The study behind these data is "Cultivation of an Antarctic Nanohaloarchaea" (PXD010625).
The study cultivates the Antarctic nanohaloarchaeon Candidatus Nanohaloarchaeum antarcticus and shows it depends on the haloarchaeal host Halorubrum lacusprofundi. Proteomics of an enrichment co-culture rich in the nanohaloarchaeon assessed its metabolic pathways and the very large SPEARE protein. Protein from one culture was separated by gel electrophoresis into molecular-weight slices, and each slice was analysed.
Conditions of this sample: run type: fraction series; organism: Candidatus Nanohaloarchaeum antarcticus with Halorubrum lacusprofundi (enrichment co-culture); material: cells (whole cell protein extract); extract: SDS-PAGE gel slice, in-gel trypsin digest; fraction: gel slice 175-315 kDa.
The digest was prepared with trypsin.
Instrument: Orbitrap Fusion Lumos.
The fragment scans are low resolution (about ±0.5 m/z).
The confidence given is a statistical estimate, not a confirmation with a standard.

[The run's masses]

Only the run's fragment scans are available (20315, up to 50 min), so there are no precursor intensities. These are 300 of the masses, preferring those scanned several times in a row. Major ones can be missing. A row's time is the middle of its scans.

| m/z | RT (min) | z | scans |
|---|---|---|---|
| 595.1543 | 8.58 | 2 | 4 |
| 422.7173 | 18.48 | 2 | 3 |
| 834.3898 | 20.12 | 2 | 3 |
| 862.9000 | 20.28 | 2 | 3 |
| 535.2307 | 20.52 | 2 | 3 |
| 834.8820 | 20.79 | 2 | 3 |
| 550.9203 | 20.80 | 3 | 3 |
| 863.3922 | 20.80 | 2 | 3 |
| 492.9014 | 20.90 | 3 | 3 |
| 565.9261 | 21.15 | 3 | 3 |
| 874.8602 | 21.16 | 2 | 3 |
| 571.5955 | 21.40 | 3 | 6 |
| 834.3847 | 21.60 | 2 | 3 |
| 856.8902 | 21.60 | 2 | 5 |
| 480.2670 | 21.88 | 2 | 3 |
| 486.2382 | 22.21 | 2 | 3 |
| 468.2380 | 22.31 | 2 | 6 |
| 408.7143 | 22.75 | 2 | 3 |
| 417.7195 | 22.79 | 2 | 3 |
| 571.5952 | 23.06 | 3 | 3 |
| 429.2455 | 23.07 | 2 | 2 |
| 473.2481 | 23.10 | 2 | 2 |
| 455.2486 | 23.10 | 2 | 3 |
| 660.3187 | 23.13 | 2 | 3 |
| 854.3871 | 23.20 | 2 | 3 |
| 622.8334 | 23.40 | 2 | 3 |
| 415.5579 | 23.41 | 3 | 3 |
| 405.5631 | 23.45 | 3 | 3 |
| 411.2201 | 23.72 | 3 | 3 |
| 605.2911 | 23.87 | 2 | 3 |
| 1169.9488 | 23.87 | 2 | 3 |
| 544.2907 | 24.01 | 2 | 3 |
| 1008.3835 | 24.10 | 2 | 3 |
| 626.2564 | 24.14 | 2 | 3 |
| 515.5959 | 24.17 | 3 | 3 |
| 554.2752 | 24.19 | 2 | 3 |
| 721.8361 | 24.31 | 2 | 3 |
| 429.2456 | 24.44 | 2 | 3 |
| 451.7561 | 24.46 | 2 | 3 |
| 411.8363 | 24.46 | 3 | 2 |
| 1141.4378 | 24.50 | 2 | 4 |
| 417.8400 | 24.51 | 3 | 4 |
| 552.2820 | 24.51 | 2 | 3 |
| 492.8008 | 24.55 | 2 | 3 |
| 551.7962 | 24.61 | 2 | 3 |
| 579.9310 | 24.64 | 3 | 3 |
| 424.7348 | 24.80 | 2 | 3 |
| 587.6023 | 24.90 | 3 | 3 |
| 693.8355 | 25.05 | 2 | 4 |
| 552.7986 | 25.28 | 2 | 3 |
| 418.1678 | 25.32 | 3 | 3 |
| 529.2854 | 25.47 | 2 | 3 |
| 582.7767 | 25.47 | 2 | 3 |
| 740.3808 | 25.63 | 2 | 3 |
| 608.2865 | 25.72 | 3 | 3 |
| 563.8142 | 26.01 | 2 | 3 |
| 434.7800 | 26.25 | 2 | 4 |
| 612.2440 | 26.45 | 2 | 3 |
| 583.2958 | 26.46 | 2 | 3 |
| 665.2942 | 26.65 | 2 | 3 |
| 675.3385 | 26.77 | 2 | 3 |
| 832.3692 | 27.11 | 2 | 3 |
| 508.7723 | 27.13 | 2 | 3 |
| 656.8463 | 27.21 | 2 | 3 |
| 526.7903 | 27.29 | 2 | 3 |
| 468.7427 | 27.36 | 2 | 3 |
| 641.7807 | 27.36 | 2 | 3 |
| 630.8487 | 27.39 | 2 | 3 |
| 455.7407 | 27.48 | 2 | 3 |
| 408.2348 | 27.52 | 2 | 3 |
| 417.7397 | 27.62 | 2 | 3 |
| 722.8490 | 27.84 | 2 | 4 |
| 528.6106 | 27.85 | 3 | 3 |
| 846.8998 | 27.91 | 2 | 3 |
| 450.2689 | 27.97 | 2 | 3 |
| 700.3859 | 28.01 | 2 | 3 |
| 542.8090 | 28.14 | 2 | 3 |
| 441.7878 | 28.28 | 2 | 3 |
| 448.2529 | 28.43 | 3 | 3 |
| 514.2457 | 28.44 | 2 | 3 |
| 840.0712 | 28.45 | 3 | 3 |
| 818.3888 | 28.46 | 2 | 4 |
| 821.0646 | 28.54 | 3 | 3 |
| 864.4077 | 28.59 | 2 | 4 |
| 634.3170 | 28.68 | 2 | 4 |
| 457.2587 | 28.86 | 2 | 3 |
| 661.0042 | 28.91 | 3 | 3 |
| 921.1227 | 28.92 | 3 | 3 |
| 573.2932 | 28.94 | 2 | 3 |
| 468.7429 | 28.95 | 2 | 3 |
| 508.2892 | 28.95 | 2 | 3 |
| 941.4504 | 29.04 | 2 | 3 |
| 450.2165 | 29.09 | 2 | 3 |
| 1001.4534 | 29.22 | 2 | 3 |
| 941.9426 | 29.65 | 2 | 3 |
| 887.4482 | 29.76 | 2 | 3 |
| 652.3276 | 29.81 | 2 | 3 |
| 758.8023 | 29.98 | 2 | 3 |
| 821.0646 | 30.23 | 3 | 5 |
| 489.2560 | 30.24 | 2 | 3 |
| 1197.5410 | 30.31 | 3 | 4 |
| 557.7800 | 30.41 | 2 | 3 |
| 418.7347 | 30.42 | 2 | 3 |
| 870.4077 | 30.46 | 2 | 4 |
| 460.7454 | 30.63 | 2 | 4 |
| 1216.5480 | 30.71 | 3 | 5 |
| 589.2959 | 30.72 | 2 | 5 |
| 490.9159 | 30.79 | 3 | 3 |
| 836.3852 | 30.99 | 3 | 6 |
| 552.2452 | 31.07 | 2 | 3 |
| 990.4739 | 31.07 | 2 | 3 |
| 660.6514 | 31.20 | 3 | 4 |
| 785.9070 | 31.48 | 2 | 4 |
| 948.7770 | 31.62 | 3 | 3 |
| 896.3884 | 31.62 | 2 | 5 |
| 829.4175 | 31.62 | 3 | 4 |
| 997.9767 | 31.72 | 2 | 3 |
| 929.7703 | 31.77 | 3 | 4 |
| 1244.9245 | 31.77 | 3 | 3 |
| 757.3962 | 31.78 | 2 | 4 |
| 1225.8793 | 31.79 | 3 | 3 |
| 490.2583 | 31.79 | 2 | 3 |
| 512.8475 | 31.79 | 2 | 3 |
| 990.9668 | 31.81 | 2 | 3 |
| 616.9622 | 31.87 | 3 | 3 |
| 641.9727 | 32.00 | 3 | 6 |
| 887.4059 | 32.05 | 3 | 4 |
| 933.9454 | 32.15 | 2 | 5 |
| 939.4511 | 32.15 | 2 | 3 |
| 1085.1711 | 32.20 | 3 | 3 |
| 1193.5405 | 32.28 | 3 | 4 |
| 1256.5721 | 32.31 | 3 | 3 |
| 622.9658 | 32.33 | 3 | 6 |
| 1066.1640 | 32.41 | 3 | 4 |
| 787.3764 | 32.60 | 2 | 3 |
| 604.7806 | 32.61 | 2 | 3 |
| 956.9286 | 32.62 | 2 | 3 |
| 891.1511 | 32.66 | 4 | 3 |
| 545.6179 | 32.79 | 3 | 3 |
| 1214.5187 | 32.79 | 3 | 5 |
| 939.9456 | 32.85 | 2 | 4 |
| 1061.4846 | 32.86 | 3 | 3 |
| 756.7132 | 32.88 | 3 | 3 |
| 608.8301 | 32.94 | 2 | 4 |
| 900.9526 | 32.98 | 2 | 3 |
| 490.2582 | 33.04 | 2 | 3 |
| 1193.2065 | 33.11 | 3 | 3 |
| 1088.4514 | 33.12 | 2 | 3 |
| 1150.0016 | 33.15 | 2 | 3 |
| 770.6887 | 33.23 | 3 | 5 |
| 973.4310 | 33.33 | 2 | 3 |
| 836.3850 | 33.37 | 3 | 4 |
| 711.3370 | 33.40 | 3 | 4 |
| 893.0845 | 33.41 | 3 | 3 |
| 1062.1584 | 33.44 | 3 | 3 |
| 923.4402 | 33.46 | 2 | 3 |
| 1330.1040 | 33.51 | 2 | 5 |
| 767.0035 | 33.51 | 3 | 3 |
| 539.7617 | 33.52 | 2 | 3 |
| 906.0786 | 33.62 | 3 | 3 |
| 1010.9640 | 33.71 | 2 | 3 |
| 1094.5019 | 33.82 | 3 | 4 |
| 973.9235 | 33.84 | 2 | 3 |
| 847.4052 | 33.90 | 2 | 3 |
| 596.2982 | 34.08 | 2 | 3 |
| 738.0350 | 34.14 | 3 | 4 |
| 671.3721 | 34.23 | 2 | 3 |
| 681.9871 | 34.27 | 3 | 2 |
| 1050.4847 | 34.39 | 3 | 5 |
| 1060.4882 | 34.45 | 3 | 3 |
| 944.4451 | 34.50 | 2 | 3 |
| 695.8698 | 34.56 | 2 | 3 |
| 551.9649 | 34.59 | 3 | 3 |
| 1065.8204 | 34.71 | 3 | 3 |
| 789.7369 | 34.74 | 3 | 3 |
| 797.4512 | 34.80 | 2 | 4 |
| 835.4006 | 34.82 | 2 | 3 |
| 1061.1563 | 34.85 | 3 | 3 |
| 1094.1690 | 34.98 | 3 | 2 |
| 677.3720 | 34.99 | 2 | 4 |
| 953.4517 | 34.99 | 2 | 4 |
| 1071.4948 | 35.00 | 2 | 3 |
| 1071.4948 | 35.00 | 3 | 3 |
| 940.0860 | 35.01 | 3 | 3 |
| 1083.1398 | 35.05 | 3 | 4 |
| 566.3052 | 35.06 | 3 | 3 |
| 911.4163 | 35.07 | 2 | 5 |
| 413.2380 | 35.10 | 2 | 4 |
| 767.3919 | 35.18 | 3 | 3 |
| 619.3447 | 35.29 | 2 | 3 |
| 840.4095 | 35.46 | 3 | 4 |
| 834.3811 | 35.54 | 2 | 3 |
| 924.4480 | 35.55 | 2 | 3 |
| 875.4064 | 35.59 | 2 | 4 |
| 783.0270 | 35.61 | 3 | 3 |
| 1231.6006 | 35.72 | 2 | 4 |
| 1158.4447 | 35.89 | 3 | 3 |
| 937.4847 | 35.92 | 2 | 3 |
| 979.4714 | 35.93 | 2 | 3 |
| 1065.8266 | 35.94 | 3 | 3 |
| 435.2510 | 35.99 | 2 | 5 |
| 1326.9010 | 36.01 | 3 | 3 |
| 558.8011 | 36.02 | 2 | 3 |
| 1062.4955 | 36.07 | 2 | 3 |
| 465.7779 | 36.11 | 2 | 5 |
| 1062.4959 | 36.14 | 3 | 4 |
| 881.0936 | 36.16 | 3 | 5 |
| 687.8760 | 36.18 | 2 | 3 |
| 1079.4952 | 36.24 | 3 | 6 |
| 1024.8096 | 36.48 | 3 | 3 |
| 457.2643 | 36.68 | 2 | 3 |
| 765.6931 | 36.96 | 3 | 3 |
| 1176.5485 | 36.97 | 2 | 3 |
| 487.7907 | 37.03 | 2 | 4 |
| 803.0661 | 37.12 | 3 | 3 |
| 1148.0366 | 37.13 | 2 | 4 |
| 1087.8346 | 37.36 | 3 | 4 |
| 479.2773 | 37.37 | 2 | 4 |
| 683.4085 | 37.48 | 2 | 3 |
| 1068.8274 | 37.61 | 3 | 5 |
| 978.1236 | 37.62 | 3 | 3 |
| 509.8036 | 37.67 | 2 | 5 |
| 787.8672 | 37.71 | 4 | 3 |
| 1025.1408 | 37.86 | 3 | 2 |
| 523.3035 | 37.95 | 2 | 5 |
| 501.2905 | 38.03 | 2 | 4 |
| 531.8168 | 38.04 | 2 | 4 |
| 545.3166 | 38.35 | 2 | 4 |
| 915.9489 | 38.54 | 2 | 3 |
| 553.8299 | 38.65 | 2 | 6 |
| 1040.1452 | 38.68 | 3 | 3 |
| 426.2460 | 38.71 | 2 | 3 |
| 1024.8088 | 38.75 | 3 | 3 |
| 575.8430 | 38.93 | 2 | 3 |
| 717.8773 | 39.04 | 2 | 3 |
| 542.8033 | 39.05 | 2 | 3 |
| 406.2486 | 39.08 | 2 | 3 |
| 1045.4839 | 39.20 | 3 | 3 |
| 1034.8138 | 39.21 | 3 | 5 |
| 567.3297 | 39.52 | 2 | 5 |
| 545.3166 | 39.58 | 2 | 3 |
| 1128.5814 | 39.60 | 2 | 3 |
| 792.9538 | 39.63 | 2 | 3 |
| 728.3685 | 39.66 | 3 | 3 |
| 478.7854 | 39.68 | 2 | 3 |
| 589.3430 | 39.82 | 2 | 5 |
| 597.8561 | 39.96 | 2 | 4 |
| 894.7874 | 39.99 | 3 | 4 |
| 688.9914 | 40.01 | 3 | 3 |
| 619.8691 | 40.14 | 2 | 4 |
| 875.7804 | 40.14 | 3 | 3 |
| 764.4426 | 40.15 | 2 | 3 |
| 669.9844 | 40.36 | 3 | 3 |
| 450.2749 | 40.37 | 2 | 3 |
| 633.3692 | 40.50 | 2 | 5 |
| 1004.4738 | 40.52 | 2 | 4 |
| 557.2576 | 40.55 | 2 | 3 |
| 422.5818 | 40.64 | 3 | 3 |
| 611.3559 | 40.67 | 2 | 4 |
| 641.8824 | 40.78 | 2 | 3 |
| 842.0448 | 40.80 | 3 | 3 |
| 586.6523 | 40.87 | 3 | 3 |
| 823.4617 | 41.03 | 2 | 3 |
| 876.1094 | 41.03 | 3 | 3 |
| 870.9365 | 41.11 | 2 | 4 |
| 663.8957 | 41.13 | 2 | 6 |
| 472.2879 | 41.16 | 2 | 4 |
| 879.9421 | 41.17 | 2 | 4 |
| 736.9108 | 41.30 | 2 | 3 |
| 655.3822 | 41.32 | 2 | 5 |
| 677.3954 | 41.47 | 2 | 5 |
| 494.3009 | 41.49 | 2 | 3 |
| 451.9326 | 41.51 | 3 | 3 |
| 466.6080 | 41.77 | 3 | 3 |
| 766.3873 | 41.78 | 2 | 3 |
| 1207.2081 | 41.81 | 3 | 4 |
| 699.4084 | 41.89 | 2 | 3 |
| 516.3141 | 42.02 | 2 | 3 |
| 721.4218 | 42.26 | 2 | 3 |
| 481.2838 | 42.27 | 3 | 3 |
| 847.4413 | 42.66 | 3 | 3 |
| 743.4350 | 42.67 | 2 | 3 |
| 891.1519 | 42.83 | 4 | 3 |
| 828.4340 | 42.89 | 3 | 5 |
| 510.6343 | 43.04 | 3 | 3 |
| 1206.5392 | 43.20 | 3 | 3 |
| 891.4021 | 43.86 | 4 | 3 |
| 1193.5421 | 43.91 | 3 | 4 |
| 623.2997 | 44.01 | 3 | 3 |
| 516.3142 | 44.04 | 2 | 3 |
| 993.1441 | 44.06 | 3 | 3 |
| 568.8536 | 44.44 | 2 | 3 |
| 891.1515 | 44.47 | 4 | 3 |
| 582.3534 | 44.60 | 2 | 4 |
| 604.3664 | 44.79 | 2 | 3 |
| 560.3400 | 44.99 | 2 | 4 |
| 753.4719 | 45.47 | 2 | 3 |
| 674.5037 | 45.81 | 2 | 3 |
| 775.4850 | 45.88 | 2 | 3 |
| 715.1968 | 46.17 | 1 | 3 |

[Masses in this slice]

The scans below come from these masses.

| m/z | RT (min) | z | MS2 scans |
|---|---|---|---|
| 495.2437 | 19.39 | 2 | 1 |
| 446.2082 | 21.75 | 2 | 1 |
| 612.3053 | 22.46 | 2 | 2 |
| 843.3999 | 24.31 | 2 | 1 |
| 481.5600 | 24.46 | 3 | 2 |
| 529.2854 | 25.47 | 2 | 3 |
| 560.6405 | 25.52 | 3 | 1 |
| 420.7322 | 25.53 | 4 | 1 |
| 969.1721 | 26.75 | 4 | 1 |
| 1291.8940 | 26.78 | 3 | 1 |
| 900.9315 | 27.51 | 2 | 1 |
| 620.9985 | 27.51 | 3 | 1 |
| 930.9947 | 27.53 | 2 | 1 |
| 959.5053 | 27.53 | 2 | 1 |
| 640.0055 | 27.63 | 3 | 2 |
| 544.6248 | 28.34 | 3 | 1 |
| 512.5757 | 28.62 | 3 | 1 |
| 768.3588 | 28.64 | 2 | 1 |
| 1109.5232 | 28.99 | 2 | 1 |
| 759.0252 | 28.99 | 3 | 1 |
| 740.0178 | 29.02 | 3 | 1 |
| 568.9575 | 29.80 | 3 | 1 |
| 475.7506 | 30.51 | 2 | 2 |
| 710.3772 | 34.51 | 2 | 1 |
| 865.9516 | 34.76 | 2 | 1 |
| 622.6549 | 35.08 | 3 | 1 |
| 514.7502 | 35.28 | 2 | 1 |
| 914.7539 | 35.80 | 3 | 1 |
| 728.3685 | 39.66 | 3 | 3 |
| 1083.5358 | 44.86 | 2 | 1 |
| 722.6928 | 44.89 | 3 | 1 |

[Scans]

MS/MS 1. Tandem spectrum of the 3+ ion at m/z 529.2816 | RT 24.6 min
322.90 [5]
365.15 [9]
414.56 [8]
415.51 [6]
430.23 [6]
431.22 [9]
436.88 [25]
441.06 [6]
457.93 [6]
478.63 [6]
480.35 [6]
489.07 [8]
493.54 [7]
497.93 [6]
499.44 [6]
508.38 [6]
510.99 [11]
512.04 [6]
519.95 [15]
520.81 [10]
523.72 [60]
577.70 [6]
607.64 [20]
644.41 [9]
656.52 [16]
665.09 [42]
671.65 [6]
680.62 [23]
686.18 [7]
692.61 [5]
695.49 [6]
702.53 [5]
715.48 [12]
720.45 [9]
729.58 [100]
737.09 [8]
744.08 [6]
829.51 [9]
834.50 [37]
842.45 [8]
Peak identities:
  607.64 y(11)++
  665.09 y(12)++
  729.58 y(13)++
  430.23 b(4)+
  365.15 b(7)++
  842.45 b(8)+
  720.45 y(13)-H2O++
  523.72 precursor-H2O+++
Best match: KEDGSLVLNPSRDR (0.30)

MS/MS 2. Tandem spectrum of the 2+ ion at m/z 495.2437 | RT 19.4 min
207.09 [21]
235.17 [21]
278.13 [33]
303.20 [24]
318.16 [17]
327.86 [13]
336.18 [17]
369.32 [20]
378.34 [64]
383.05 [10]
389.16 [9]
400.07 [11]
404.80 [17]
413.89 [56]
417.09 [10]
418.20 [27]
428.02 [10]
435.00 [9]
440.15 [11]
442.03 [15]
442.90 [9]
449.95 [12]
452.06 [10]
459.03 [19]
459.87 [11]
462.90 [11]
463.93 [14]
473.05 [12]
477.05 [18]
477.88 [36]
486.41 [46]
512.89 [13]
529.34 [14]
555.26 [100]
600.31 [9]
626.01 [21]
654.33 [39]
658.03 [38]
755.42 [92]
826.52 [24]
Peak identities:
  303.20 y(3)+
  418.20 y(4)+
  555.26 y(5)+
  278.13 y(5)++
  654.33 y(6)+
  327.86 y(6)++
  755.42 y(7)+
  378.34 y(7)++
  826.52 y(8)+
  413.89 y(8)++
  235.17 b(2)+
  336.18 b(3)+
  318.16 b(3)-H2O+
  207.09 a(2)+
  486.41 precursor-H2O++
Best match: YATVHDGAR (0.99)

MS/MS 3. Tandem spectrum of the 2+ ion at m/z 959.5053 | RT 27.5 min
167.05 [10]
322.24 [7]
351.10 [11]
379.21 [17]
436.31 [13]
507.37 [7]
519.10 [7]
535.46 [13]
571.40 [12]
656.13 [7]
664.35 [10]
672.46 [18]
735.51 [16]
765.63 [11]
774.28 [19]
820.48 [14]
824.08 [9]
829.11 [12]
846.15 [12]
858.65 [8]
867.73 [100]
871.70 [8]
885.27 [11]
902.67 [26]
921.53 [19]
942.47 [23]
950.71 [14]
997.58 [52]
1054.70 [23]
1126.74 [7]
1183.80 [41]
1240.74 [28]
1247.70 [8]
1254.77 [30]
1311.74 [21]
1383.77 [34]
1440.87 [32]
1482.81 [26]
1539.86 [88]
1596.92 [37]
Peak identities: no assignments
Best match: no reliable match

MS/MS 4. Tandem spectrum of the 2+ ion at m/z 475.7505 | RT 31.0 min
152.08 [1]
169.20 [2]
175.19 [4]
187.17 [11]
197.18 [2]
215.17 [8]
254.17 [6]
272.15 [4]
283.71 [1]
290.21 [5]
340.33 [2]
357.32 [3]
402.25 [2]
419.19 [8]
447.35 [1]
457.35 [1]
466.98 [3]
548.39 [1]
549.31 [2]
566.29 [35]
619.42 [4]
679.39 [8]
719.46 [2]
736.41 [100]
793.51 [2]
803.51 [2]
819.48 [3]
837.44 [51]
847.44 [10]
Peak identities:
  175.19 y(1)+
  290.21 y(2)+
  419.19 y(3)+
  566.29 y(4)+
  679.39 y(5)+
  736.41 y(6)+
  837.44 y(7)+
  215.17 b(2)+
  402.25 y(3)-NH3+
  719.46 y(6)-NH3+
  819.48 y(7)-H2O+
  197.18 b(2)-H2O+
  254.17 b(3)-H2O+
  187.17 a(2)+
  357.32 a(4)+
  466.98 precursor-H2O++
Best match: LTGLFEDR (0.99)

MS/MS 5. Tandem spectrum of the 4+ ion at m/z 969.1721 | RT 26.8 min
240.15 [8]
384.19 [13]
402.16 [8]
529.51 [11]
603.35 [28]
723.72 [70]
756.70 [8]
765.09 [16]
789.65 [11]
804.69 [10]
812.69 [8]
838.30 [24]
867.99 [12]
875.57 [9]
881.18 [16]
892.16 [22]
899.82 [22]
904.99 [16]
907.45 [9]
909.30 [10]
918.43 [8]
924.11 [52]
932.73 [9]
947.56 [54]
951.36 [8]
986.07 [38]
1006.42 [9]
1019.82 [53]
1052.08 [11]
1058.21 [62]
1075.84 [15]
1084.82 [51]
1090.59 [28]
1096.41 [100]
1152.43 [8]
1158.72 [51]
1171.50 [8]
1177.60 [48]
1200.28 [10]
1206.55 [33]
Peak identities:
  529.51 y(9)++
  765.09 y(14)++
  907.45 y(16)++
  1084.82 y(20)++
  723.72 y(20)+++
  1177.60 y(22)++
  804.69 y(23)+++
  838.30 y(24)+++
  881.18 y(25)+++
  904.99 y(26)+++
  924.11 y(27)+++
  947.56 y(28)+++
  986.07 y(29)+++
  1019.82 y(30)+++
  1058.21 y(31)+++
  1096.41 y(32)+++
  402.16 b(4)+
  240.15 b(2)-H2O+
  384.19 b(4)-H2O+
  1006.42 a(9)+
  1206.55 y(23)++ or y(35)+++
Best match: [Acetyl]-SQSGWDDTDAGAETGADGPAEREPSGTEERQPEATAR (0.90)

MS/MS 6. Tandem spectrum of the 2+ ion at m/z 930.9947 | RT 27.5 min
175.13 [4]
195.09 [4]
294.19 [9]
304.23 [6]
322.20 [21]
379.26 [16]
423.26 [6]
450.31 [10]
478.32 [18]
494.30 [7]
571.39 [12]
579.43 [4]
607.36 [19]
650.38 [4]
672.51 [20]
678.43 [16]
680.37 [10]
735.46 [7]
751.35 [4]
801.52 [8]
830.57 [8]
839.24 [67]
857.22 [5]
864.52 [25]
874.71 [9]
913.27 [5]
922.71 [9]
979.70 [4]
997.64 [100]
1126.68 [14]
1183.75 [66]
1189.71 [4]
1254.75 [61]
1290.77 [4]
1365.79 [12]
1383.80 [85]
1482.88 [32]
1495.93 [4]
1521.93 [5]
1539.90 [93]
Peak identities:
  175.13 y(1)+
  571.39 y(5)+
  672.51 y(6)+
  801.52 y(7)+
  997.64 y(9)+
  1126.68 y(10)+
  1183.75 y(11)+
  1254.75 y(12)+
  1383.80 y(13)+
  1482.88 y(14)+
  1539.90 y(15)+
  839.24 y(16)++
  874.71 y(17)++
  322.20 b(3)+
  379.26 b(4)+
  478.32 b(5)+
  607.36 b(6)+
  678.43 b(7)+
  735.46 b(8)+
  864.52 b(9)+
  1189.71 b(12)+
  1290.77 b(13)+
  979.70 y(9)-H2O+
  1365.79 y(13)-H2O+
  1521.93 y(15)-H2O+
  304.23 b(3)-H2O+
  294.19 a(3)+
  450.31 a(5)+
  579.43 a(6)+
  650.38 a(7)+
Best match: LAHGVEAGEPVETPTVVR (0.99)

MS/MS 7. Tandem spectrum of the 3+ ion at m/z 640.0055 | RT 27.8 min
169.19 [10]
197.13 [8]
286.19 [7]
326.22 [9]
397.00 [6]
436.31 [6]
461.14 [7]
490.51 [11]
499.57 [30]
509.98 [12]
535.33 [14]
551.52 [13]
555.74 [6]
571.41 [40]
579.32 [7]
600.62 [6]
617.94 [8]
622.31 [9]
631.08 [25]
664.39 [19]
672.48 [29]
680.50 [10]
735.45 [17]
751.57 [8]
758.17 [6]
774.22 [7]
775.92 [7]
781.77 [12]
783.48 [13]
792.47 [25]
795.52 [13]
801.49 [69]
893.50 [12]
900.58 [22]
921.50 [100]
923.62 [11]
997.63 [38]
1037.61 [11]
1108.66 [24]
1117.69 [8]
Compared with scan 6, this peptide measures about 57.02 Da heavier. Shared peaks include that scan's y(5)+, y(6)+, y(7)+ and y(9)+. Shifted by that mass: that scan's b(4)+ to 436.31, b(5)+ to 535.33, b(6)+ to 664.39, b(7)+ to 735.45, b(8)+ to 792.47.
Peak identities:
  571.41 y(5)+
  286.19 y(5)++
  672.48 y(6)+
  801.49 y(7)+
  900.58 y(8)+
  997.63 y(9)+
  499.57 y(9)++
  436.31 b(4)+
  535.33 b(5)+
  664.39 b(6)+
  735.45 b(7)+
  792.47 b(8)+
  397.00 b(8)++
  921.50 b(9)+
  461.14 b(9)++
  509.98 b(10)++
  1117.69 b(11)+
  783.48 y(7)-H2O+
  490.51 y(9)-H2O++
  1108.66 y(10)-H2O+
Best match: LAH[Carbamidomethyl]GVEAGEPVETPTVVR (0.55); else [Carbamidomethyl]-LAHGVEAGEPVETPTVVR (0.15)

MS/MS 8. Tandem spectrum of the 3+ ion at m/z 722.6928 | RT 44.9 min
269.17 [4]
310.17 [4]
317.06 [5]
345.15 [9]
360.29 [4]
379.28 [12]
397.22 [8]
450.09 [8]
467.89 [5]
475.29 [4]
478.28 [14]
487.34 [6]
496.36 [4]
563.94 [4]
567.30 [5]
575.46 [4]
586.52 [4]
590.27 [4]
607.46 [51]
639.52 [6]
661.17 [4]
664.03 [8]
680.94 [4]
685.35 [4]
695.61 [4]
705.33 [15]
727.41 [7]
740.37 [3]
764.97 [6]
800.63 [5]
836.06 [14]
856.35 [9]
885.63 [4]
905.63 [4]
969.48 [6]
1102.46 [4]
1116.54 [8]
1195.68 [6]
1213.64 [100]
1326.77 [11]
Peak identities:
  360.29 y(3)+
  475.29 y(4)+
  590.27 y(5)+
  727.41 y(6)+
  856.35 y(7)+
  969.48 y(8)+
  1116.54 y(9)+
  1213.64 y(10)+
  607.46 y(10)++
  1326.77 y(11)+
  664.03 y(11)++
  764.97 y(13)++
  800.63 y(14)++
  836.06 y(15)++
  885.63 y(16)++
  310.17 b(3)+
  397.22 b(4)+
  496.36 b(5)+
  567.30 b(6)+
  1195.68 y(10)-H2O+
  379.28 b(4)-H2O+
  478.28 b(5)-H2O+
Best match: [Gln->pyro-Glu]-QVVSVAAAMIPFLEHDDANR (0.99)

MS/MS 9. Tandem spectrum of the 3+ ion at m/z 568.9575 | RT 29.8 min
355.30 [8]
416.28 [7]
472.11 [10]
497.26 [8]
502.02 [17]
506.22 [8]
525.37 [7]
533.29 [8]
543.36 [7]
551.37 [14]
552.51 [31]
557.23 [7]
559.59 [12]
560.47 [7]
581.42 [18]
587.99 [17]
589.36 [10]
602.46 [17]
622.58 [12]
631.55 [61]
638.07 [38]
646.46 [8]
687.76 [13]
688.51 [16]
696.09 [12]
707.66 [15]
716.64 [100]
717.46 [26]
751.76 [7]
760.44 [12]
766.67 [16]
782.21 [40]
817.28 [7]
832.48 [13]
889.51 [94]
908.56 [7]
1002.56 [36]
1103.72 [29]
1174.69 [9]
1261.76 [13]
Peak identities:
  602.46 y(5)+
  717.46 y(6)+
  832.48 y(7)+
  889.51 y(8)+
  1002.56 y(9)+
  502.02 y(9)++
  1174.69 y(11)+
  587.99 y(11)++
  1261.76 y(12)+
  631.55 y(12)++
  687.76 y(13)++
  716.64 y(14)++
  782.21 y(15)++
  622.58 y(12)-H2O++
  707.66 y(14)-H2O++
  552.51 y(10)++ or b(12)++
  1103.72 y(10)+ or b(12)+
Best match: AAMGLSATIGDDGELKR (0.99)

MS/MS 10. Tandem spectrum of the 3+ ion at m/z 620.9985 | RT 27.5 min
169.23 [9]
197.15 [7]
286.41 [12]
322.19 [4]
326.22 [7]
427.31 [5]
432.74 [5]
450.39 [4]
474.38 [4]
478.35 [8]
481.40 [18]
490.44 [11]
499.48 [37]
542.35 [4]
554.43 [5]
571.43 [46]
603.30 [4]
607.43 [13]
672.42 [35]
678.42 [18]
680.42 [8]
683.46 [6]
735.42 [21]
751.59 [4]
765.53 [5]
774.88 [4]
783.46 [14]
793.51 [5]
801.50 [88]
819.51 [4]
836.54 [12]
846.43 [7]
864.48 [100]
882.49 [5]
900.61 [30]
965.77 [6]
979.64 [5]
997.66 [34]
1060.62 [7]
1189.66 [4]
The same neutral mass as scan 6, at another charge and at about the same time. Shared peaks include that scan's b(7)+, b(8)+, b(9)+, b(12)+, y(5)+, y(6)+, y(7)+ and y(9)+.
Peak identities:
  474.38 y(4)+
  571.43 y(5)+
  286.41 y(5)++
  672.42 y(6)+
  801.50 y(7)+
  900.61 y(8)+
  997.66 y(9)+
  499.48 y(9)++
  322.19 b(3)+
  478.35 b(5)+
  607.43 b(6)+
  678.42 b(7)+
  735.42 b(8)+
  864.48 b(9)+
  432.74 b(9)++
  481.40 b(10)++
  1060.62 b(11)+
  1189.66 b(12)+
  554.43 y(5)-NH3+
  783.46 y(7)-H2O+
  882.49 y(8)-H2O+
  979.64 y(9)-H2O+
  490.44 y(9)-H2O++
  683.46 y(13)-H2O++
  846.43 b(9)-H2O+
  450.39 a(5)+
Best match: LAHGVEAGEPVETPTVVR (0.99)

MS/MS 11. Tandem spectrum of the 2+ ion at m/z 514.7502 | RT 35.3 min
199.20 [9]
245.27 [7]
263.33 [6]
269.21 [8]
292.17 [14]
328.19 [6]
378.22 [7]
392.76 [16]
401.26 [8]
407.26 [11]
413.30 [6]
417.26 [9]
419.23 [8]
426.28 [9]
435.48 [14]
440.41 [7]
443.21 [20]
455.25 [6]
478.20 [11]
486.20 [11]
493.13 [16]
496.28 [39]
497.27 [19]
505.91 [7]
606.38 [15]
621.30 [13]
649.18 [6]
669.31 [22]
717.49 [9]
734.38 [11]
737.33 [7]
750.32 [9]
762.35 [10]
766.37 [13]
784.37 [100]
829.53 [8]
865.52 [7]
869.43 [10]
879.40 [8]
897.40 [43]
Peak identities:
  245.27 y(2)+
  737.33 y(6)+
  865.52 y(7)+
  292.17 b(2)+
  407.26 b(3)+
  669.31 b(5)+
  784.37 b(6)+
  392.76 b(6)++
  897.40 b(7)+
  766.37 b(6)-H2O+
  879.40 b(7)-H2O+
  869.43 a(7)+
  505.91 precursor-H2O++
Best match: YKDFDDLL (0.99)

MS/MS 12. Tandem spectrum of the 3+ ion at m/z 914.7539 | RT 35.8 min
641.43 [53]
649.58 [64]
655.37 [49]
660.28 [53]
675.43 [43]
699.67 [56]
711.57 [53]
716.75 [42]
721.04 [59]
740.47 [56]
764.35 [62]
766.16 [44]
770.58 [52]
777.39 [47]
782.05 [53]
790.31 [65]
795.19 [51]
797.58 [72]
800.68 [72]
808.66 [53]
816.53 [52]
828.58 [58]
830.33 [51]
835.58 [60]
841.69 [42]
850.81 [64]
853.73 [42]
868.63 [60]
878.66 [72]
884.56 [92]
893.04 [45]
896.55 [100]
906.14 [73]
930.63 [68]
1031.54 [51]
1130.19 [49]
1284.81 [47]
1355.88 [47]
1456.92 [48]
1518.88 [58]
Peak identities: no assignments
Best match: no reliable match

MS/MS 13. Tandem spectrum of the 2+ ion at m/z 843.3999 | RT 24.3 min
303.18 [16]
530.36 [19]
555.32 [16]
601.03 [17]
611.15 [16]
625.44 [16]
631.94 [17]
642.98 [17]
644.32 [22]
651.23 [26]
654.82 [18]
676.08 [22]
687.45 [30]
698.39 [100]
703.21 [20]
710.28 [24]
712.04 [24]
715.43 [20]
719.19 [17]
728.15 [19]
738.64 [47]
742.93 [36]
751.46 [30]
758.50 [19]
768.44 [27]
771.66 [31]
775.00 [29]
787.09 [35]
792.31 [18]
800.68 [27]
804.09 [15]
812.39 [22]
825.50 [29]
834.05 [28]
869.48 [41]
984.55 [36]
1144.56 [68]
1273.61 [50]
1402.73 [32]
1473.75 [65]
Peak identities:
  303.18 y(2)+
  530.36 y(4)+
  698.39 y(6)+
  812.39 y(7)+
  869.48 y(8)+
  984.55 y(9)+
  1144.56 y(10)+
  1273.61 y(11)+
  1402.73 y(12)+
  1473.75 y(13)+
  787.09 y(14)++
Best match: IVAEEC[Carbamidomethyl]DGNPAQVQR (0.99)

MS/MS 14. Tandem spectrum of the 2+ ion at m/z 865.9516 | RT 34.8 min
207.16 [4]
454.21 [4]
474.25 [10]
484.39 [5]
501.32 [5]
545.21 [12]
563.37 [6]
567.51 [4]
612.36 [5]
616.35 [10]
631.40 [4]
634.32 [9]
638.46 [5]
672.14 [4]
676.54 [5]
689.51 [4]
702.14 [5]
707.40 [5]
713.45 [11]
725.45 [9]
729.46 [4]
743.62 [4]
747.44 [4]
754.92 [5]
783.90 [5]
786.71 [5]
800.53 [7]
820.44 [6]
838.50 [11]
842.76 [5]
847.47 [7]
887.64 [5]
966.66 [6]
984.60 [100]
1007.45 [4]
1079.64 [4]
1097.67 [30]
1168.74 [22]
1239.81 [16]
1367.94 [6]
Peak identities:
  501.32 y(4)+
  713.45 y(6)+
  800.53 y(7)+
  887.64 y(8)+
  984.60 y(9)+
  1097.67 y(10)+
  1168.74 y(11)+
  1239.81 y(12)+
  1367.94 y(14)+
  563.37 b(6)+
  634.32 b(7)+
  747.44 b(8)+
  484.39 y(4)-NH3+
  966.66 y(9)-H2O+
  1079.64 y(10)-H2O+
  474.25 b(5)-H2O+
  545.21 b(6)-H2O+
  729.46 b(8)-H2O+
  207.16 a(2)+
  616.35 b(7)-H2O+ or y(5)+
Best match: SFEGAAALPSSPDQLIK (0.99)

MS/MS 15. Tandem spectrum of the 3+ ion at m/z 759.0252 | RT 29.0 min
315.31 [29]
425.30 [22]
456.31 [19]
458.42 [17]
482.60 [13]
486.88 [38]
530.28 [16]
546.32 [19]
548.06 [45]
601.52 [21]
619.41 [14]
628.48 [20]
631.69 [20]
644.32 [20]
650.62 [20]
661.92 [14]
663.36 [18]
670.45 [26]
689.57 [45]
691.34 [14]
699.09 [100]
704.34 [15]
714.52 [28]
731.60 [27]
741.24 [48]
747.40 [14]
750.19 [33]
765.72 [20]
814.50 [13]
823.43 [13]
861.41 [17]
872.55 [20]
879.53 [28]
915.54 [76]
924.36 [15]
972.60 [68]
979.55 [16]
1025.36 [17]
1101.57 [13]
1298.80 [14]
Peak identities:
  315.31 y(3)+
  689.57 y(7)+
  972.60 y(9)+
  486.88 y(9)++
  1101.57 y(10)+
  650.62 y(12)++
  699.09 y(13)++
  530.28 b(5)+
  879.53 b(8)+
  456.31 y(5)-NH3+
  861.41 b(8)-H2O+
Best match: ISESLGYEPPTEPE[Carbamidomethyl]SESAPAK (0.20); else ISESLGYEPPTE[Carbamidomethyl]PESESAPAK (0.10); else ISESLGYEPPTEPESE[Carbamidomethyl]SAPAK (0.05)

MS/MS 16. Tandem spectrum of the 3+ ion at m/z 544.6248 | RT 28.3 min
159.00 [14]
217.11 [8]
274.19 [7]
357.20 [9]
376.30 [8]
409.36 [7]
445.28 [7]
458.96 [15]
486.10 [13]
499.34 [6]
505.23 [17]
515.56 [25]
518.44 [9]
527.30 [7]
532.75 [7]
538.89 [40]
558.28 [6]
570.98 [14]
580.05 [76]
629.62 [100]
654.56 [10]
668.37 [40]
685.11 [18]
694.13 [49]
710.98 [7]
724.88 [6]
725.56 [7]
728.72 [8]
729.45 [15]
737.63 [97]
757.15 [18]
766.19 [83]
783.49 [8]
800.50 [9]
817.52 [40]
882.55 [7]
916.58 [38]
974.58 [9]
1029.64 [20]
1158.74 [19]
Peak identities:
  376.30 y(3)+
  817.52 y(7)+
  409.36 y(7)++
  916.58 y(8)+
  458.96 y(8)++
  1029.64 y(9)+
  515.56 y(9)++
  1158.74 y(10)+
  580.05 y(10)++
  629.62 y(11)++
  694.13 y(12)++
  737.63 y(13)++
  766.19 y(14)++
  159.00 b(2)+
  800.50 y(7)-NH3+
  570.98 y(10)-H2O++
  685.11 y(12)-H2O++
  486.10 y(13)-H2O+++
  757.15 y(14)-H2O++
  357.20 b(4)-H2O+
  538.89 precursor-H2O+++
Best match: TGSEVEIVGLRDTQK (0.99)

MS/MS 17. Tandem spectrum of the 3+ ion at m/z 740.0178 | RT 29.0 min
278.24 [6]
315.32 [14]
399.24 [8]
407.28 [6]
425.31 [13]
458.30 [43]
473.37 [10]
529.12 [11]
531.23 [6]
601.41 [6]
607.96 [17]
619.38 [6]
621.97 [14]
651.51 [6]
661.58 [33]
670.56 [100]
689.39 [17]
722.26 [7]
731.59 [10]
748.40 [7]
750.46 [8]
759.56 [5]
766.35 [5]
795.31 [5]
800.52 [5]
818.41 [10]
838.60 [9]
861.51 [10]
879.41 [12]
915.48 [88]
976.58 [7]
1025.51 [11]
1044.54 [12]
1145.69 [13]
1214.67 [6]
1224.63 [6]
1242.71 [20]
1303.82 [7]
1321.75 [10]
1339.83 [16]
Peak identities:
  315.32 y(3)+
  473.37 y(5)+
  689.39 y(7)+
  818.41 y(8)+
  915.48 y(9)+
  458.30 y(9)++
  1044.54 y(10)+
  1145.69 y(11)+
  1242.71 y(12)+
  621.97 y(12)++
  1339.83 y(13)+
  670.56 y(13)++
  750.46 b(7)+
  879.41 b(8)+
  976.58 b(9)+
  1303.82 b(12)+
  1224.63 y(12)-H2O+
  1321.75 y(13)-H2O+
  661.58 y(13)-H2O++
  399.24 b(4)-H2O+
  861.51 b(8)-H2O+
Best match: ISESLGYEPPTEPESESAPAK (0.99)

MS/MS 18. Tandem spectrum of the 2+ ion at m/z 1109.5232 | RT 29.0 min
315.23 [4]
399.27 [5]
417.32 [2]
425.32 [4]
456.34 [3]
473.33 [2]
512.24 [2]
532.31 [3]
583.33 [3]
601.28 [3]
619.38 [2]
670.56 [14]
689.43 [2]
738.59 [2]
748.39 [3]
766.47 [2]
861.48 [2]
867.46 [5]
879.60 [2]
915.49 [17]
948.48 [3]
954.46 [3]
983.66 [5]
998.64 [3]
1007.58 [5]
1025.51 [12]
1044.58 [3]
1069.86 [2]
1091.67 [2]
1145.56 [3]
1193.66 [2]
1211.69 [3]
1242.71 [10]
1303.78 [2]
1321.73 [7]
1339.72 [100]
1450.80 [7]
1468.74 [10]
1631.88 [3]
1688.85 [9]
Same neutral mass as scan 17, at another charge and at about the same time. Recurring here: scan 17's y(5)+, y(7)+, y(9)+, y(10)+, y(11)+, y(12)+, y(13)+ and y(13)++.
Peak identities:
  315.23 y(3)+
  473.33 y(5)+
  689.43 y(7)+
  915.49 y(9)+
  1044.58 y(10)+
  1145.56 y(11)+
  1242.71 y(12)+
  1339.72 y(13)+
  670.56 y(13)++
  1468.74 y(14)+
  1631.88 y(15)+
  1688.85 y(16)+
  417.32 b(4)+
  879.60 b(8)+
  1303.78 b(12)+
  456.34 y(5)-NH3+
  1321.73 y(13)-H2O+
  1450.80 y(14)-H2O+
  399.27 b(4)-H2O+
  512.24 b(5)-H2O+
  861.48 b(8)-H2O+
  948.48 a(9)+
Best match: ISESLGYEPPTEPESESAPAK (0.99)

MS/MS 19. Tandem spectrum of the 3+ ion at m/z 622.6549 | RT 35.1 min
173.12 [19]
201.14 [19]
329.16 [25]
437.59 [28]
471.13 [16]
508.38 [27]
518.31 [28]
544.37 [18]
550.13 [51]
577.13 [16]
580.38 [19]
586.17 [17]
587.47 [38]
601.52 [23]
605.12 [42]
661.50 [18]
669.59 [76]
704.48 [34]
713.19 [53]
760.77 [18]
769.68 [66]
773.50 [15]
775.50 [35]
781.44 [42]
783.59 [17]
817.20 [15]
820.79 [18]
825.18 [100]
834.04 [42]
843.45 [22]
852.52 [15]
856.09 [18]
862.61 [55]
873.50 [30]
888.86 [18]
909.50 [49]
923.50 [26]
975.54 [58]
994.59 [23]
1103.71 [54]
Peak identities:
  518.31 y(4)+
  704.48 y(5)+
  775.50 y(6)+
  862.61 y(7)+
  975.54 y(8)+
  1103.71 y(9)+
  669.59 y(11)++
  713.19 y(12)++
  769.68 y(13)++
  201.14 b(2)+
  329.16 b(3)+
  873.50 b(8)-H2O+
  437.59 b(8)-H2O++
  173.12 a(2)+
Best match: AEQISPHQLSAWLETR (0.99)

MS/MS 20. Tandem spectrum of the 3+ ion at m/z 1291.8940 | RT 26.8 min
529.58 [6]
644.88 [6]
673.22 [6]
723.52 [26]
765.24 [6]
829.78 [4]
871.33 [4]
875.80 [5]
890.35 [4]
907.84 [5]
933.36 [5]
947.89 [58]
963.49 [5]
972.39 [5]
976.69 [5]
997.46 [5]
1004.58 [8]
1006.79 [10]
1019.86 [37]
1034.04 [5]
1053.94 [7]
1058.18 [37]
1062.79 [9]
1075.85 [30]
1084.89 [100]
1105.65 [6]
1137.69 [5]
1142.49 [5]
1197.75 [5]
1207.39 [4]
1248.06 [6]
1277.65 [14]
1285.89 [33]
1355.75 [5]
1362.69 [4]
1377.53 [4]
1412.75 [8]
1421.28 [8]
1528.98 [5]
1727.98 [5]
Same neutral mass as scan 5, in a different charge state and at about the same time. Shared peaks include that scan's y(20)++, y(20)+++, y(28)+++, y(30)+++ and y(31)+++.
Peak identities:
  1084.89 y(20)++
  723.52 y(20)+++
  947.89 y(28)+++
  1019.86 y(30)+++
  1058.18 y(31)+++
  1105.65 b(10)+
  1362.69 b(13)+
  1727.98 y(33)-H2O++
  1285.89 precursor-H2O+++
Best match: [Acetyl]-SQSGWDDTDAGAETGADGPAEREPSGTEERQPEATAR (0.90)

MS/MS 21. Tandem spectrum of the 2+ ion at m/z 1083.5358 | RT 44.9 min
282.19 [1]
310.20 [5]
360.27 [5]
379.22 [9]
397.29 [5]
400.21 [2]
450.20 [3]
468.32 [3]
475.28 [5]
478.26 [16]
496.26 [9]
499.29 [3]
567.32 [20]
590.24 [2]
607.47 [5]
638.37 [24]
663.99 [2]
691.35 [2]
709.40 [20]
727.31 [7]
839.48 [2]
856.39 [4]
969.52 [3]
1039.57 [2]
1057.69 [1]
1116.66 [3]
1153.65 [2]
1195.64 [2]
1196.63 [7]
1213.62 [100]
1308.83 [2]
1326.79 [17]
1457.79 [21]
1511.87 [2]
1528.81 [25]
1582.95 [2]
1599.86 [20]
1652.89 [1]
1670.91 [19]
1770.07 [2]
The same neutral mass as scan 8, in a different charge state and at about the same time. The peaks in common include scan 8's y(5)+, y(6)+, y(7)+, y(8)+, y(9)+, y(10)+, y(10)++ and y(11)+.
Peak identities:
  360.27 y(3)+
  475.28 y(4)+
  590.24 y(5)+
  727.31 y(6)+
  856.39 y(7)+
  969.52 y(8)+
  1116.66 y(9)+
  1213.62 y(10)+
  607.47 y(10)++
  1326.79 y(11)+
  1457.79 y(12)+
  1528.81 y(13)+
  1599.86 y(14)+
  1670.91 y(15)+
  1770.07 y(16)+
  310.20 b(3)+
  397.29 b(4)+
  496.26 b(5)+
  567.32 b(6)+
  638.37 b(7)+
  709.40 b(8)+
  839.48 y(7)-NH3+
  1195.64 y(10)-H2O+
  1196.63 y(10)-NH3+
  1511.87 y(13)-NH3+
  1652.89 y(15)-H2O+
  379.22 b(4)-H2O+
  478.26 b(5)-H2O+
  691.35 b(8)-H2O+
  282.19 a(3)+
  468.32 a(5)+
Best match: [Gln->pyro-Glu]-QVVSVAAAMIPFLEHDDANR (0.99)

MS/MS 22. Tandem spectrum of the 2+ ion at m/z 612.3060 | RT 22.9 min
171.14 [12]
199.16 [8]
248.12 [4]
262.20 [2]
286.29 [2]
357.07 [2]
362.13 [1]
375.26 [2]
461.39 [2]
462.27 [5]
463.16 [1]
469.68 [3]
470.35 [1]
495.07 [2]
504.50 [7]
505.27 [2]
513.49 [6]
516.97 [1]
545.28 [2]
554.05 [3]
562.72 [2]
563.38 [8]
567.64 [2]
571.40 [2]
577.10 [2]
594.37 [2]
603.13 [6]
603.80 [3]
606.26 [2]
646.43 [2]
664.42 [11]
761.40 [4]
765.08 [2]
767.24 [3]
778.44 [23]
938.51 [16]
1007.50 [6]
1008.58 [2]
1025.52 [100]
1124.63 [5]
Peak identities:
  262.20 y(2)+
  375.26 y(3)+
  462.27 y(4)+
  563.38 y(5)+
  664.42 y(6)+
  778.44 y(7)+
  938.51 y(8)+
  469.68 y(8)++
  1025.52 y(9)+
  513.49 y(9)++
  1124.63 y(10)+
  199.16 b(2)+
  646.43 y(6)-H2O+
  761.40 y(7)-NH3+
  1007.50 y(9)-H2O+
  171.14 a(2)+
  463.16 y(4)+ M+1
Best match: VVSC[Carbamidomethyl]NTTSLSR (0.99)

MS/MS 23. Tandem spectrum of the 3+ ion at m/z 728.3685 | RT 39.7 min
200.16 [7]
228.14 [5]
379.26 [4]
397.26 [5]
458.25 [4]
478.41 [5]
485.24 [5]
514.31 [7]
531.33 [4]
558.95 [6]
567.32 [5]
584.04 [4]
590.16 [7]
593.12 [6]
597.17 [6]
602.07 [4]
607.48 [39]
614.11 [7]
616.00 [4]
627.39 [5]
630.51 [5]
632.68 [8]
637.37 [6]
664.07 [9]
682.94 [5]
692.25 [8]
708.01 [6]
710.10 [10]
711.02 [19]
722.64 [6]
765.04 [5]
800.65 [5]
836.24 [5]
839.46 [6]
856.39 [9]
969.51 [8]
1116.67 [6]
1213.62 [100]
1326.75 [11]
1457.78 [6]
Compared with scan 21, the neutral mass is about 17.03 Da heavier. Shared peaks include scan 21's y(7)+, y(8)+, y(9)+, y(10)+, y(10)++, y(11)+ and y(12)+.
Peak identities:
  856.39 y(7)+
  969.51 y(8)+
  1116.67 y(9)+
  558.95 y(9)++
  1213.62 y(10)+
  607.48 y(10)++
  1326.75 y(11)+
  664.07 y(11)++
  1457.78 y(12)+
  765.04 y(13)++
  800.65 y(14)++
  836.24 y(15)++
  228.14 b(2)+
  458.25 y(4)-NH3+
  397.26 b(4)-NH3+
  567.32 b(6)-NH3+
  637.37 b(7)-H2O+
  200.16 a(2)+
  722.64 precursor-H2O+++
Best match: QVVSVAAAMIPFLEHDDANR (0.99)

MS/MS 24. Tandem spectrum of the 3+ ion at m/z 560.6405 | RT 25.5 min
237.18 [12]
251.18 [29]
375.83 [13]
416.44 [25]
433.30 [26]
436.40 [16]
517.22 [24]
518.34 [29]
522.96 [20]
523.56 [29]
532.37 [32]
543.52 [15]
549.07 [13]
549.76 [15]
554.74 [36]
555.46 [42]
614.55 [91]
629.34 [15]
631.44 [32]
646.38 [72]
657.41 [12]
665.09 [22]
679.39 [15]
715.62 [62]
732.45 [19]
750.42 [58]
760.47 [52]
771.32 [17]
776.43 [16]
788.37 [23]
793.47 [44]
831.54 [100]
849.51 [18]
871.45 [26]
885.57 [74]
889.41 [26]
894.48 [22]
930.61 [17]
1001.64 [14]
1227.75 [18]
Peak identities:
  518.34 y(4)+
  631.44 y(5)+
  760.47 y(6)+
  831.54 y(7)+
  930.61 y(8)+
  1001.64 y(9)+
  1227.75 y(11)+
  614.55 y(11)++
  665.09 y(12)++
  715.62 y(13)++
  522.96 y(14)+++
  251.18 b(2)+
  679.39 b(6)+
  750.42 b(7)+
  375.83 b(7)++
  849.51 b(8)+
  532.37 b(5)-H2O+
  732.45 b(7)-H2O+
  416.44 y(7)++ or b(8)-H2O++
  554.74 precursor-H2O+++
Best match: LHTTPEAVAELNTRK (0.99)

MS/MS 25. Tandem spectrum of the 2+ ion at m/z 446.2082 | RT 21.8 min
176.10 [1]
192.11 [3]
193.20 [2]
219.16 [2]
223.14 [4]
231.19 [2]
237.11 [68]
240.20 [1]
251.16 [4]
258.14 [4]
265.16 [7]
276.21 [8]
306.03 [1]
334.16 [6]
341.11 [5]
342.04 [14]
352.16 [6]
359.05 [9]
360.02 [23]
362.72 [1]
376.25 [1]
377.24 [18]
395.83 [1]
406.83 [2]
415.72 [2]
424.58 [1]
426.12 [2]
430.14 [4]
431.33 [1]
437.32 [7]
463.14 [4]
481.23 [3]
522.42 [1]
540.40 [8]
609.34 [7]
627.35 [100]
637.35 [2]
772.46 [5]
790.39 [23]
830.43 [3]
Peak identities:
  276.21 y(2)+
  377.24 y(3)+
  540.40 y(4)+
  627.35 y(5)+
  790.39 y(6)+
  265.16 b(2)+
  352.16 b(3)+
  258.14 y(2)-H2O+
  609.34 y(5)-H2O+
  772.46 y(6)-H2O+
  334.16 b(3)-H2O+
  237.11 a(2)+
  437.32 precursor-H2O++
Best match: TYSYTEK (0.99)

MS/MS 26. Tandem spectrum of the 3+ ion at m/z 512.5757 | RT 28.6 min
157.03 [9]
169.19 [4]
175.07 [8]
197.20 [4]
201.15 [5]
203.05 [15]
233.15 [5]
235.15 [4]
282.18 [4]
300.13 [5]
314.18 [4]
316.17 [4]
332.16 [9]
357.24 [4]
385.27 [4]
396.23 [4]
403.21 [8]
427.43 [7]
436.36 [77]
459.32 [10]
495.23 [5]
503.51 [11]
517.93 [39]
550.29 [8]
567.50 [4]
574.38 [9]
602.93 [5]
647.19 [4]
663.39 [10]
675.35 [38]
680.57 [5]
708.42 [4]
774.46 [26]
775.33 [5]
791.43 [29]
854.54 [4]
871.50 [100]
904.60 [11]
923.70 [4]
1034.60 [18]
Peak identities:
  459.32 y(3)+
  574.38 y(4)+
  675.35 y(5)+
  774.46 y(6)+
  871.50 y(7)+
  436.36 y(7)++
  1034.60 y(8)+
  517.93 y(8)++
  567.50 y(9)++
  602.93 y(10)++
  203.05 b(2)+
  332.16 b(3)+
  403.21 b(4)+
  854.54 y(7)-NH3+
  427.43 y(7)-H2O++
  314.18 b(3)-H2O+
  385.27 b(4)-H2O+
  775.33 y(6)+ M+1
Best match: SDEAVYPVTDHFR (0.99)

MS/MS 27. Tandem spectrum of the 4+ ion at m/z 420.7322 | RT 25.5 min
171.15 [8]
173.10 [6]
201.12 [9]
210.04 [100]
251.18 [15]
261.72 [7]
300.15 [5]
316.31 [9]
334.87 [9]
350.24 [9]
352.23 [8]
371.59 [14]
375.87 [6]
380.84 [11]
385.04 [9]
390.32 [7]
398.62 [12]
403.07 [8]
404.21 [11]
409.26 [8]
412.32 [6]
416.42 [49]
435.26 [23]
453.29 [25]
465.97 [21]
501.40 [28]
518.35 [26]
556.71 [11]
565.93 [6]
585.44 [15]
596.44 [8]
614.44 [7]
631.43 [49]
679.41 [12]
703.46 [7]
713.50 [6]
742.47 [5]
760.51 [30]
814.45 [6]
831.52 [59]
The same neutral mass as scan 24, in a different charge state and at about the same time. Recurring here: scan 24's b(2)+, b(6)+, b(7)++, y(4)+, y(5)+, y(6)+ and y(7)+.
Peak identities:
  404.21 y(3)+
  518.35 y(4)+
  631.43 y(5)+
  316.31 y(5)++
  760.51 y(6)+
  380.84 y(6)++
  831.52 y(7)+
  465.97 y(8)++
  334.87 y(9)+++
  565.93 y(10)++
  251.18 b(2)+
  352.23 b(3)+
  453.29 b(4)+
  679.41 b(6)+
  375.87 b(7)++
  742.47 y(6)-H2O+
  814.45 y(7)-NH3+
  435.26 b(4)-H2O+
  501.40 y(9)++ or y(4)-NH3+
Best match: LHTTPEAVAELNTRK (0.99)

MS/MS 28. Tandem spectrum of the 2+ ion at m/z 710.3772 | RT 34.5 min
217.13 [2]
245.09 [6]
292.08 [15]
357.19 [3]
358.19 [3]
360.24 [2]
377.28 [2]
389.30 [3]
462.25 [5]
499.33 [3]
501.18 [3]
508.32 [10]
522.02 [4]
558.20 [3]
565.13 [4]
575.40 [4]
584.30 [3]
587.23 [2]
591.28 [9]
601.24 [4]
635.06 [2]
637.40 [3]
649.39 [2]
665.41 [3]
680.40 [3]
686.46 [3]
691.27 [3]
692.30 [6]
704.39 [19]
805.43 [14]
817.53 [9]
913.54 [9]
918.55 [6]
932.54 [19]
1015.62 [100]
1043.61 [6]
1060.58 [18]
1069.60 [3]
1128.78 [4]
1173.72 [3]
Peak identities:
  389.30 y(3)+
  575.40 y(5)+
  704.39 y(6)+
  805.43 y(7)+
  918.55 y(8)+
  1015.62 y(9)+
  508.32 y(9)++
  1128.78 y(10)+
  292.08 b(3)+
  686.46 y(6)-H2O+
  499.33 y(9)-H2O++
  637.40 y(11)-H2O++
  377.28 a(4)+
  817.53 a(8)+
Best match: GAYLPITEADLTR (0.99)

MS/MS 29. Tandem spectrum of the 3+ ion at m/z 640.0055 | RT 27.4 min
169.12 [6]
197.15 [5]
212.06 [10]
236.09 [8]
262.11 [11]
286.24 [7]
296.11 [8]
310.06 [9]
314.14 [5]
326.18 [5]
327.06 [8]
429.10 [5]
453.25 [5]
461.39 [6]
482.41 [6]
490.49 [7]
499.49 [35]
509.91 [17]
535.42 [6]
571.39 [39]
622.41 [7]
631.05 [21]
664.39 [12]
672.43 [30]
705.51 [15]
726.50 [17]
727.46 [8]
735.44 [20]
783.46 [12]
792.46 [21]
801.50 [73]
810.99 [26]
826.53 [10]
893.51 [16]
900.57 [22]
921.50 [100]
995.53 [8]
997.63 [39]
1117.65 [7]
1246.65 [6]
Relative to scan 6, this peptide measures about 57.02 Da heavier. Shared peaks include scan 6's y(5)+, y(6)+, y(7)+ and y(9)+. Moved by the same mass: that scan's b(5)+ to 535.42, b(6)+ to 664.39, b(7)+ to 735.44, b(8)+ to 792.46, b(9)+ to 921.50.
Peak identities:
  571.39 y(5)+
  286.24 y(5)++
  672.43 y(6)+
  801.50 y(7)+
  900.57 y(8)+
  997.63 y(9)+
  499.49 y(9)++
  535.42 b(5)+
  664.39 b(6)+
  735.44 b(7)+
  792.46 b(8)+
  921.50 b(9)+
  461.39 b(9)++
  509.91 b(10)++
  1117.65 b(11)+
  1246.65 b(12)+
  783.46 y(7)-H2O+
  490.49 y(9)-H2O++
Best match: LAH[Carbamidomethyl]GVEAGEPVETPTVVR (0.60); else LAHGVE[Carbamidomethyl]AGEPVETPTVVR (0.05)

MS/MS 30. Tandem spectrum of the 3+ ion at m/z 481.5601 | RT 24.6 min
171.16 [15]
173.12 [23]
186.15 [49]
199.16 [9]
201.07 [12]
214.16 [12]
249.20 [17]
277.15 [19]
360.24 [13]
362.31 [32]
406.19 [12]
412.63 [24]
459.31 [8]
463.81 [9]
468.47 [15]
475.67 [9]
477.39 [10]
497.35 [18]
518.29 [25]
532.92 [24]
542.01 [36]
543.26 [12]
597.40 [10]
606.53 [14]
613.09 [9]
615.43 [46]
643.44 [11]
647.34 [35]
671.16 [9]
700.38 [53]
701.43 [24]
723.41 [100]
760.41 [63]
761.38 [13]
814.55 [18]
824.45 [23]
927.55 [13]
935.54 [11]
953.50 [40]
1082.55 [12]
Peak identities:
  360.24 y(3)+
  497.35 y(4)+
  249.20 y(4)++
  723.41 y(6)+
  362.31 y(6)++
  824.45 y(7)+
  412.63 y(7)++
  953.50 y(8)+
  477.39 y(8)++
  1082.55 y(9)+
  542.01 y(9)++
  615.43 y(10)++
  214.16 b(2)+
  468.47 y(8)-H2O++
  532.92 y(9)-H2O++
  606.53 y(10)-H2O++
  186.15 a(2)+
  475.67 precursor-H2O+++
Best match: NVFEETPEHANR (0.99)

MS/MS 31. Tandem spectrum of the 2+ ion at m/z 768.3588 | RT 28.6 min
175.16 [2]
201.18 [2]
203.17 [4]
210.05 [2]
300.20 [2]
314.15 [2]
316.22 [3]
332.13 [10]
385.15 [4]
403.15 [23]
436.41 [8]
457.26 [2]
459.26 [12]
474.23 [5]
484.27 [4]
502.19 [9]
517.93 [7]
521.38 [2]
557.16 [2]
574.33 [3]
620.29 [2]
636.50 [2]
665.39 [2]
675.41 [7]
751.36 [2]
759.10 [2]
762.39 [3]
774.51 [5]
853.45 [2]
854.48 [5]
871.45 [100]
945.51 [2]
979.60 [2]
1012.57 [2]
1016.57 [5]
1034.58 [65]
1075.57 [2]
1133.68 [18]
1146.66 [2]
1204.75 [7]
Same neutral mass as scan 26, in a different charge state and at about the same time. Shared peaks include scan 26's y(3)+, y(4)+, y(5)+, y(6)+, y(7)+, y(7)++, y(8)+ and y(8)++.
Peak identities:
  459.26 y(3)+
  574.33 y(4)+
  675.41 y(5)+
  774.51 y(6)+
  871.45 y(7)+
  436.41 y(7)++
  1034.58 y(8)+
  517.93 y(8)++
  1133.68 y(9)+
  1204.75 y(10)+
  203.17 b(2)+
  332.13 b(3)+
  403.15 b(4)+
  502.19 b(5)+
  665.39 b(6)+
  762.39 b(7)+
  853.45 y(7)-H2O+
  854.48 y(7)-NH3+
  1016.57 y(8)-H2O+
  314.15 b(3)-H2O+
  385.15 b(4)-H2O+
  484.27 b(5)-H2O+
  945.51 b(9)-NH3+
  474.23 a(5)+
Best match: SDEAVYPVTDHFR (0.99)

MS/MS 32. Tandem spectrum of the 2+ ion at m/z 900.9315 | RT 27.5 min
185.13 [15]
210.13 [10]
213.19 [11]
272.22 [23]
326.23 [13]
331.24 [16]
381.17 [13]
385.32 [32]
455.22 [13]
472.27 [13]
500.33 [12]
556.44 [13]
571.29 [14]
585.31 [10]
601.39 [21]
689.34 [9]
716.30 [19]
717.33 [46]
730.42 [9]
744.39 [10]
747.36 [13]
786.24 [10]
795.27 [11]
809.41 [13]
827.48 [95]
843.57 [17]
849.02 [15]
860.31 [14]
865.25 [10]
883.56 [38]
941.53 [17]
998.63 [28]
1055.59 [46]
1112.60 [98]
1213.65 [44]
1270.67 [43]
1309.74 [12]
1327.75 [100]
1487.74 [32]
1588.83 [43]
Peak identities:
  272.22 y(2)+
  385.32 y(3)+
  500.33 y(4)+
  601.39 y(5)+
  730.42 y(6)+
  827.48 y(7)+
  941.53 y(8)+
  998.63 y(9)+
  1055.59 y(10)+
  1112.60 y(11)+
  1213.65 y(12)+
  1270.67 y(13)+
  1327.75 y(14)+
  1487.74 y(15)+
  744.39 y(15)++
  1588.83 y(16)+
  213.19 b(2)+
  689.34 b(7)+
  860.31 b(10)+
  809.41 y(7)-H2O+
  1309.74 y(14)-H2O+
  571.29 b(6)-NH3+
  185.13 a(2)+
Best match: LVTC[Carbamidomethyl]GGTGGGNPETDIPR (0.99)

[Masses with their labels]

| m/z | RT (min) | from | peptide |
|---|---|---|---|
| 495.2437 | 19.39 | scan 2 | YATVHDGAR |
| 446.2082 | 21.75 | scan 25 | TYSYTEK |
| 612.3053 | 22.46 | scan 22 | VVSC[Carbamidomethyl]NTTSLSR |
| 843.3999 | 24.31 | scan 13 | IVAEEC[Carbamidomethyl]DGNPAQVQR |
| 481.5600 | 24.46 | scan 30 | NVFEETPEHANR |
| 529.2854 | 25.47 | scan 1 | KEDGSLVLNPSRDR (only a guess) |
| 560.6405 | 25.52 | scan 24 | LHTTPEAVAELNTRK |
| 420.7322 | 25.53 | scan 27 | LHTTPEAVAELNTRK |
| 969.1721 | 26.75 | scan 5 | [Acetyl]-SQSGWDDTDAGAETGADGPAEREPSGTEERQPEATAR |
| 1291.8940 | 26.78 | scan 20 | [Acetyl]-SQSGWDDTDAGAETGADGPAEREPSGTEERQPEATAR |
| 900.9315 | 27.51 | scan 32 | LVTC[Carbamidomethyl]GGTGGGNPETDIPR |
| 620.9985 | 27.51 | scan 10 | LAHGVEAGEPVETPTVVR |
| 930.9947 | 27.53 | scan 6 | LAHGVEAGEPVETPTVVR |
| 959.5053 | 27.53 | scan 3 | no label |
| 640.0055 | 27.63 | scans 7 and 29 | LAH[Carbamidomethyl]GVEAGEPVETPTVVR (uncertain) |
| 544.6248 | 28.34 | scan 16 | TGSEVEIVGLRDTQK |
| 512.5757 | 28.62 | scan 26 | SDEAVYPVTDHFR |
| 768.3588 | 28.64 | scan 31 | SDEAVYPVTDHFR |
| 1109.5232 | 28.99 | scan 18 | ISESLGYEPPTEPESESAPAK |
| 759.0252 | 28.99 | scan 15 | ISESLGYEPPTEPE[Carbamidomethyl]SESAPAK (only a guess) |
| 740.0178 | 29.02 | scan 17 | ISESLGYEPPTEPESESAPAK |
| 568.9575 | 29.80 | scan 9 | AAMGLSATIGDDGELKR |
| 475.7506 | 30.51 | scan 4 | LTGLFEDR |
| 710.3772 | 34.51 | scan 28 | GAYLPITEADLTR |
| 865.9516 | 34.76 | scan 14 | SFEGAAALPSSPDQLIK |
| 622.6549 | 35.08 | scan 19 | AEQISPHQLSAWLETR |
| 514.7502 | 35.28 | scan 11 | YKDFDDLL |
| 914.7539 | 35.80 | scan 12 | no label |
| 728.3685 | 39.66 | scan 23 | QVVSVAAAMIPFLEHDDANR |
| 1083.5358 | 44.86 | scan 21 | [Gln->pyro-Glu]-QVVSVAAAMIPFLEHDDANR |
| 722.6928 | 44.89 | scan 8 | [Gln->pyro-Glu]-QVVSVAAAMIPFLEHDDANR |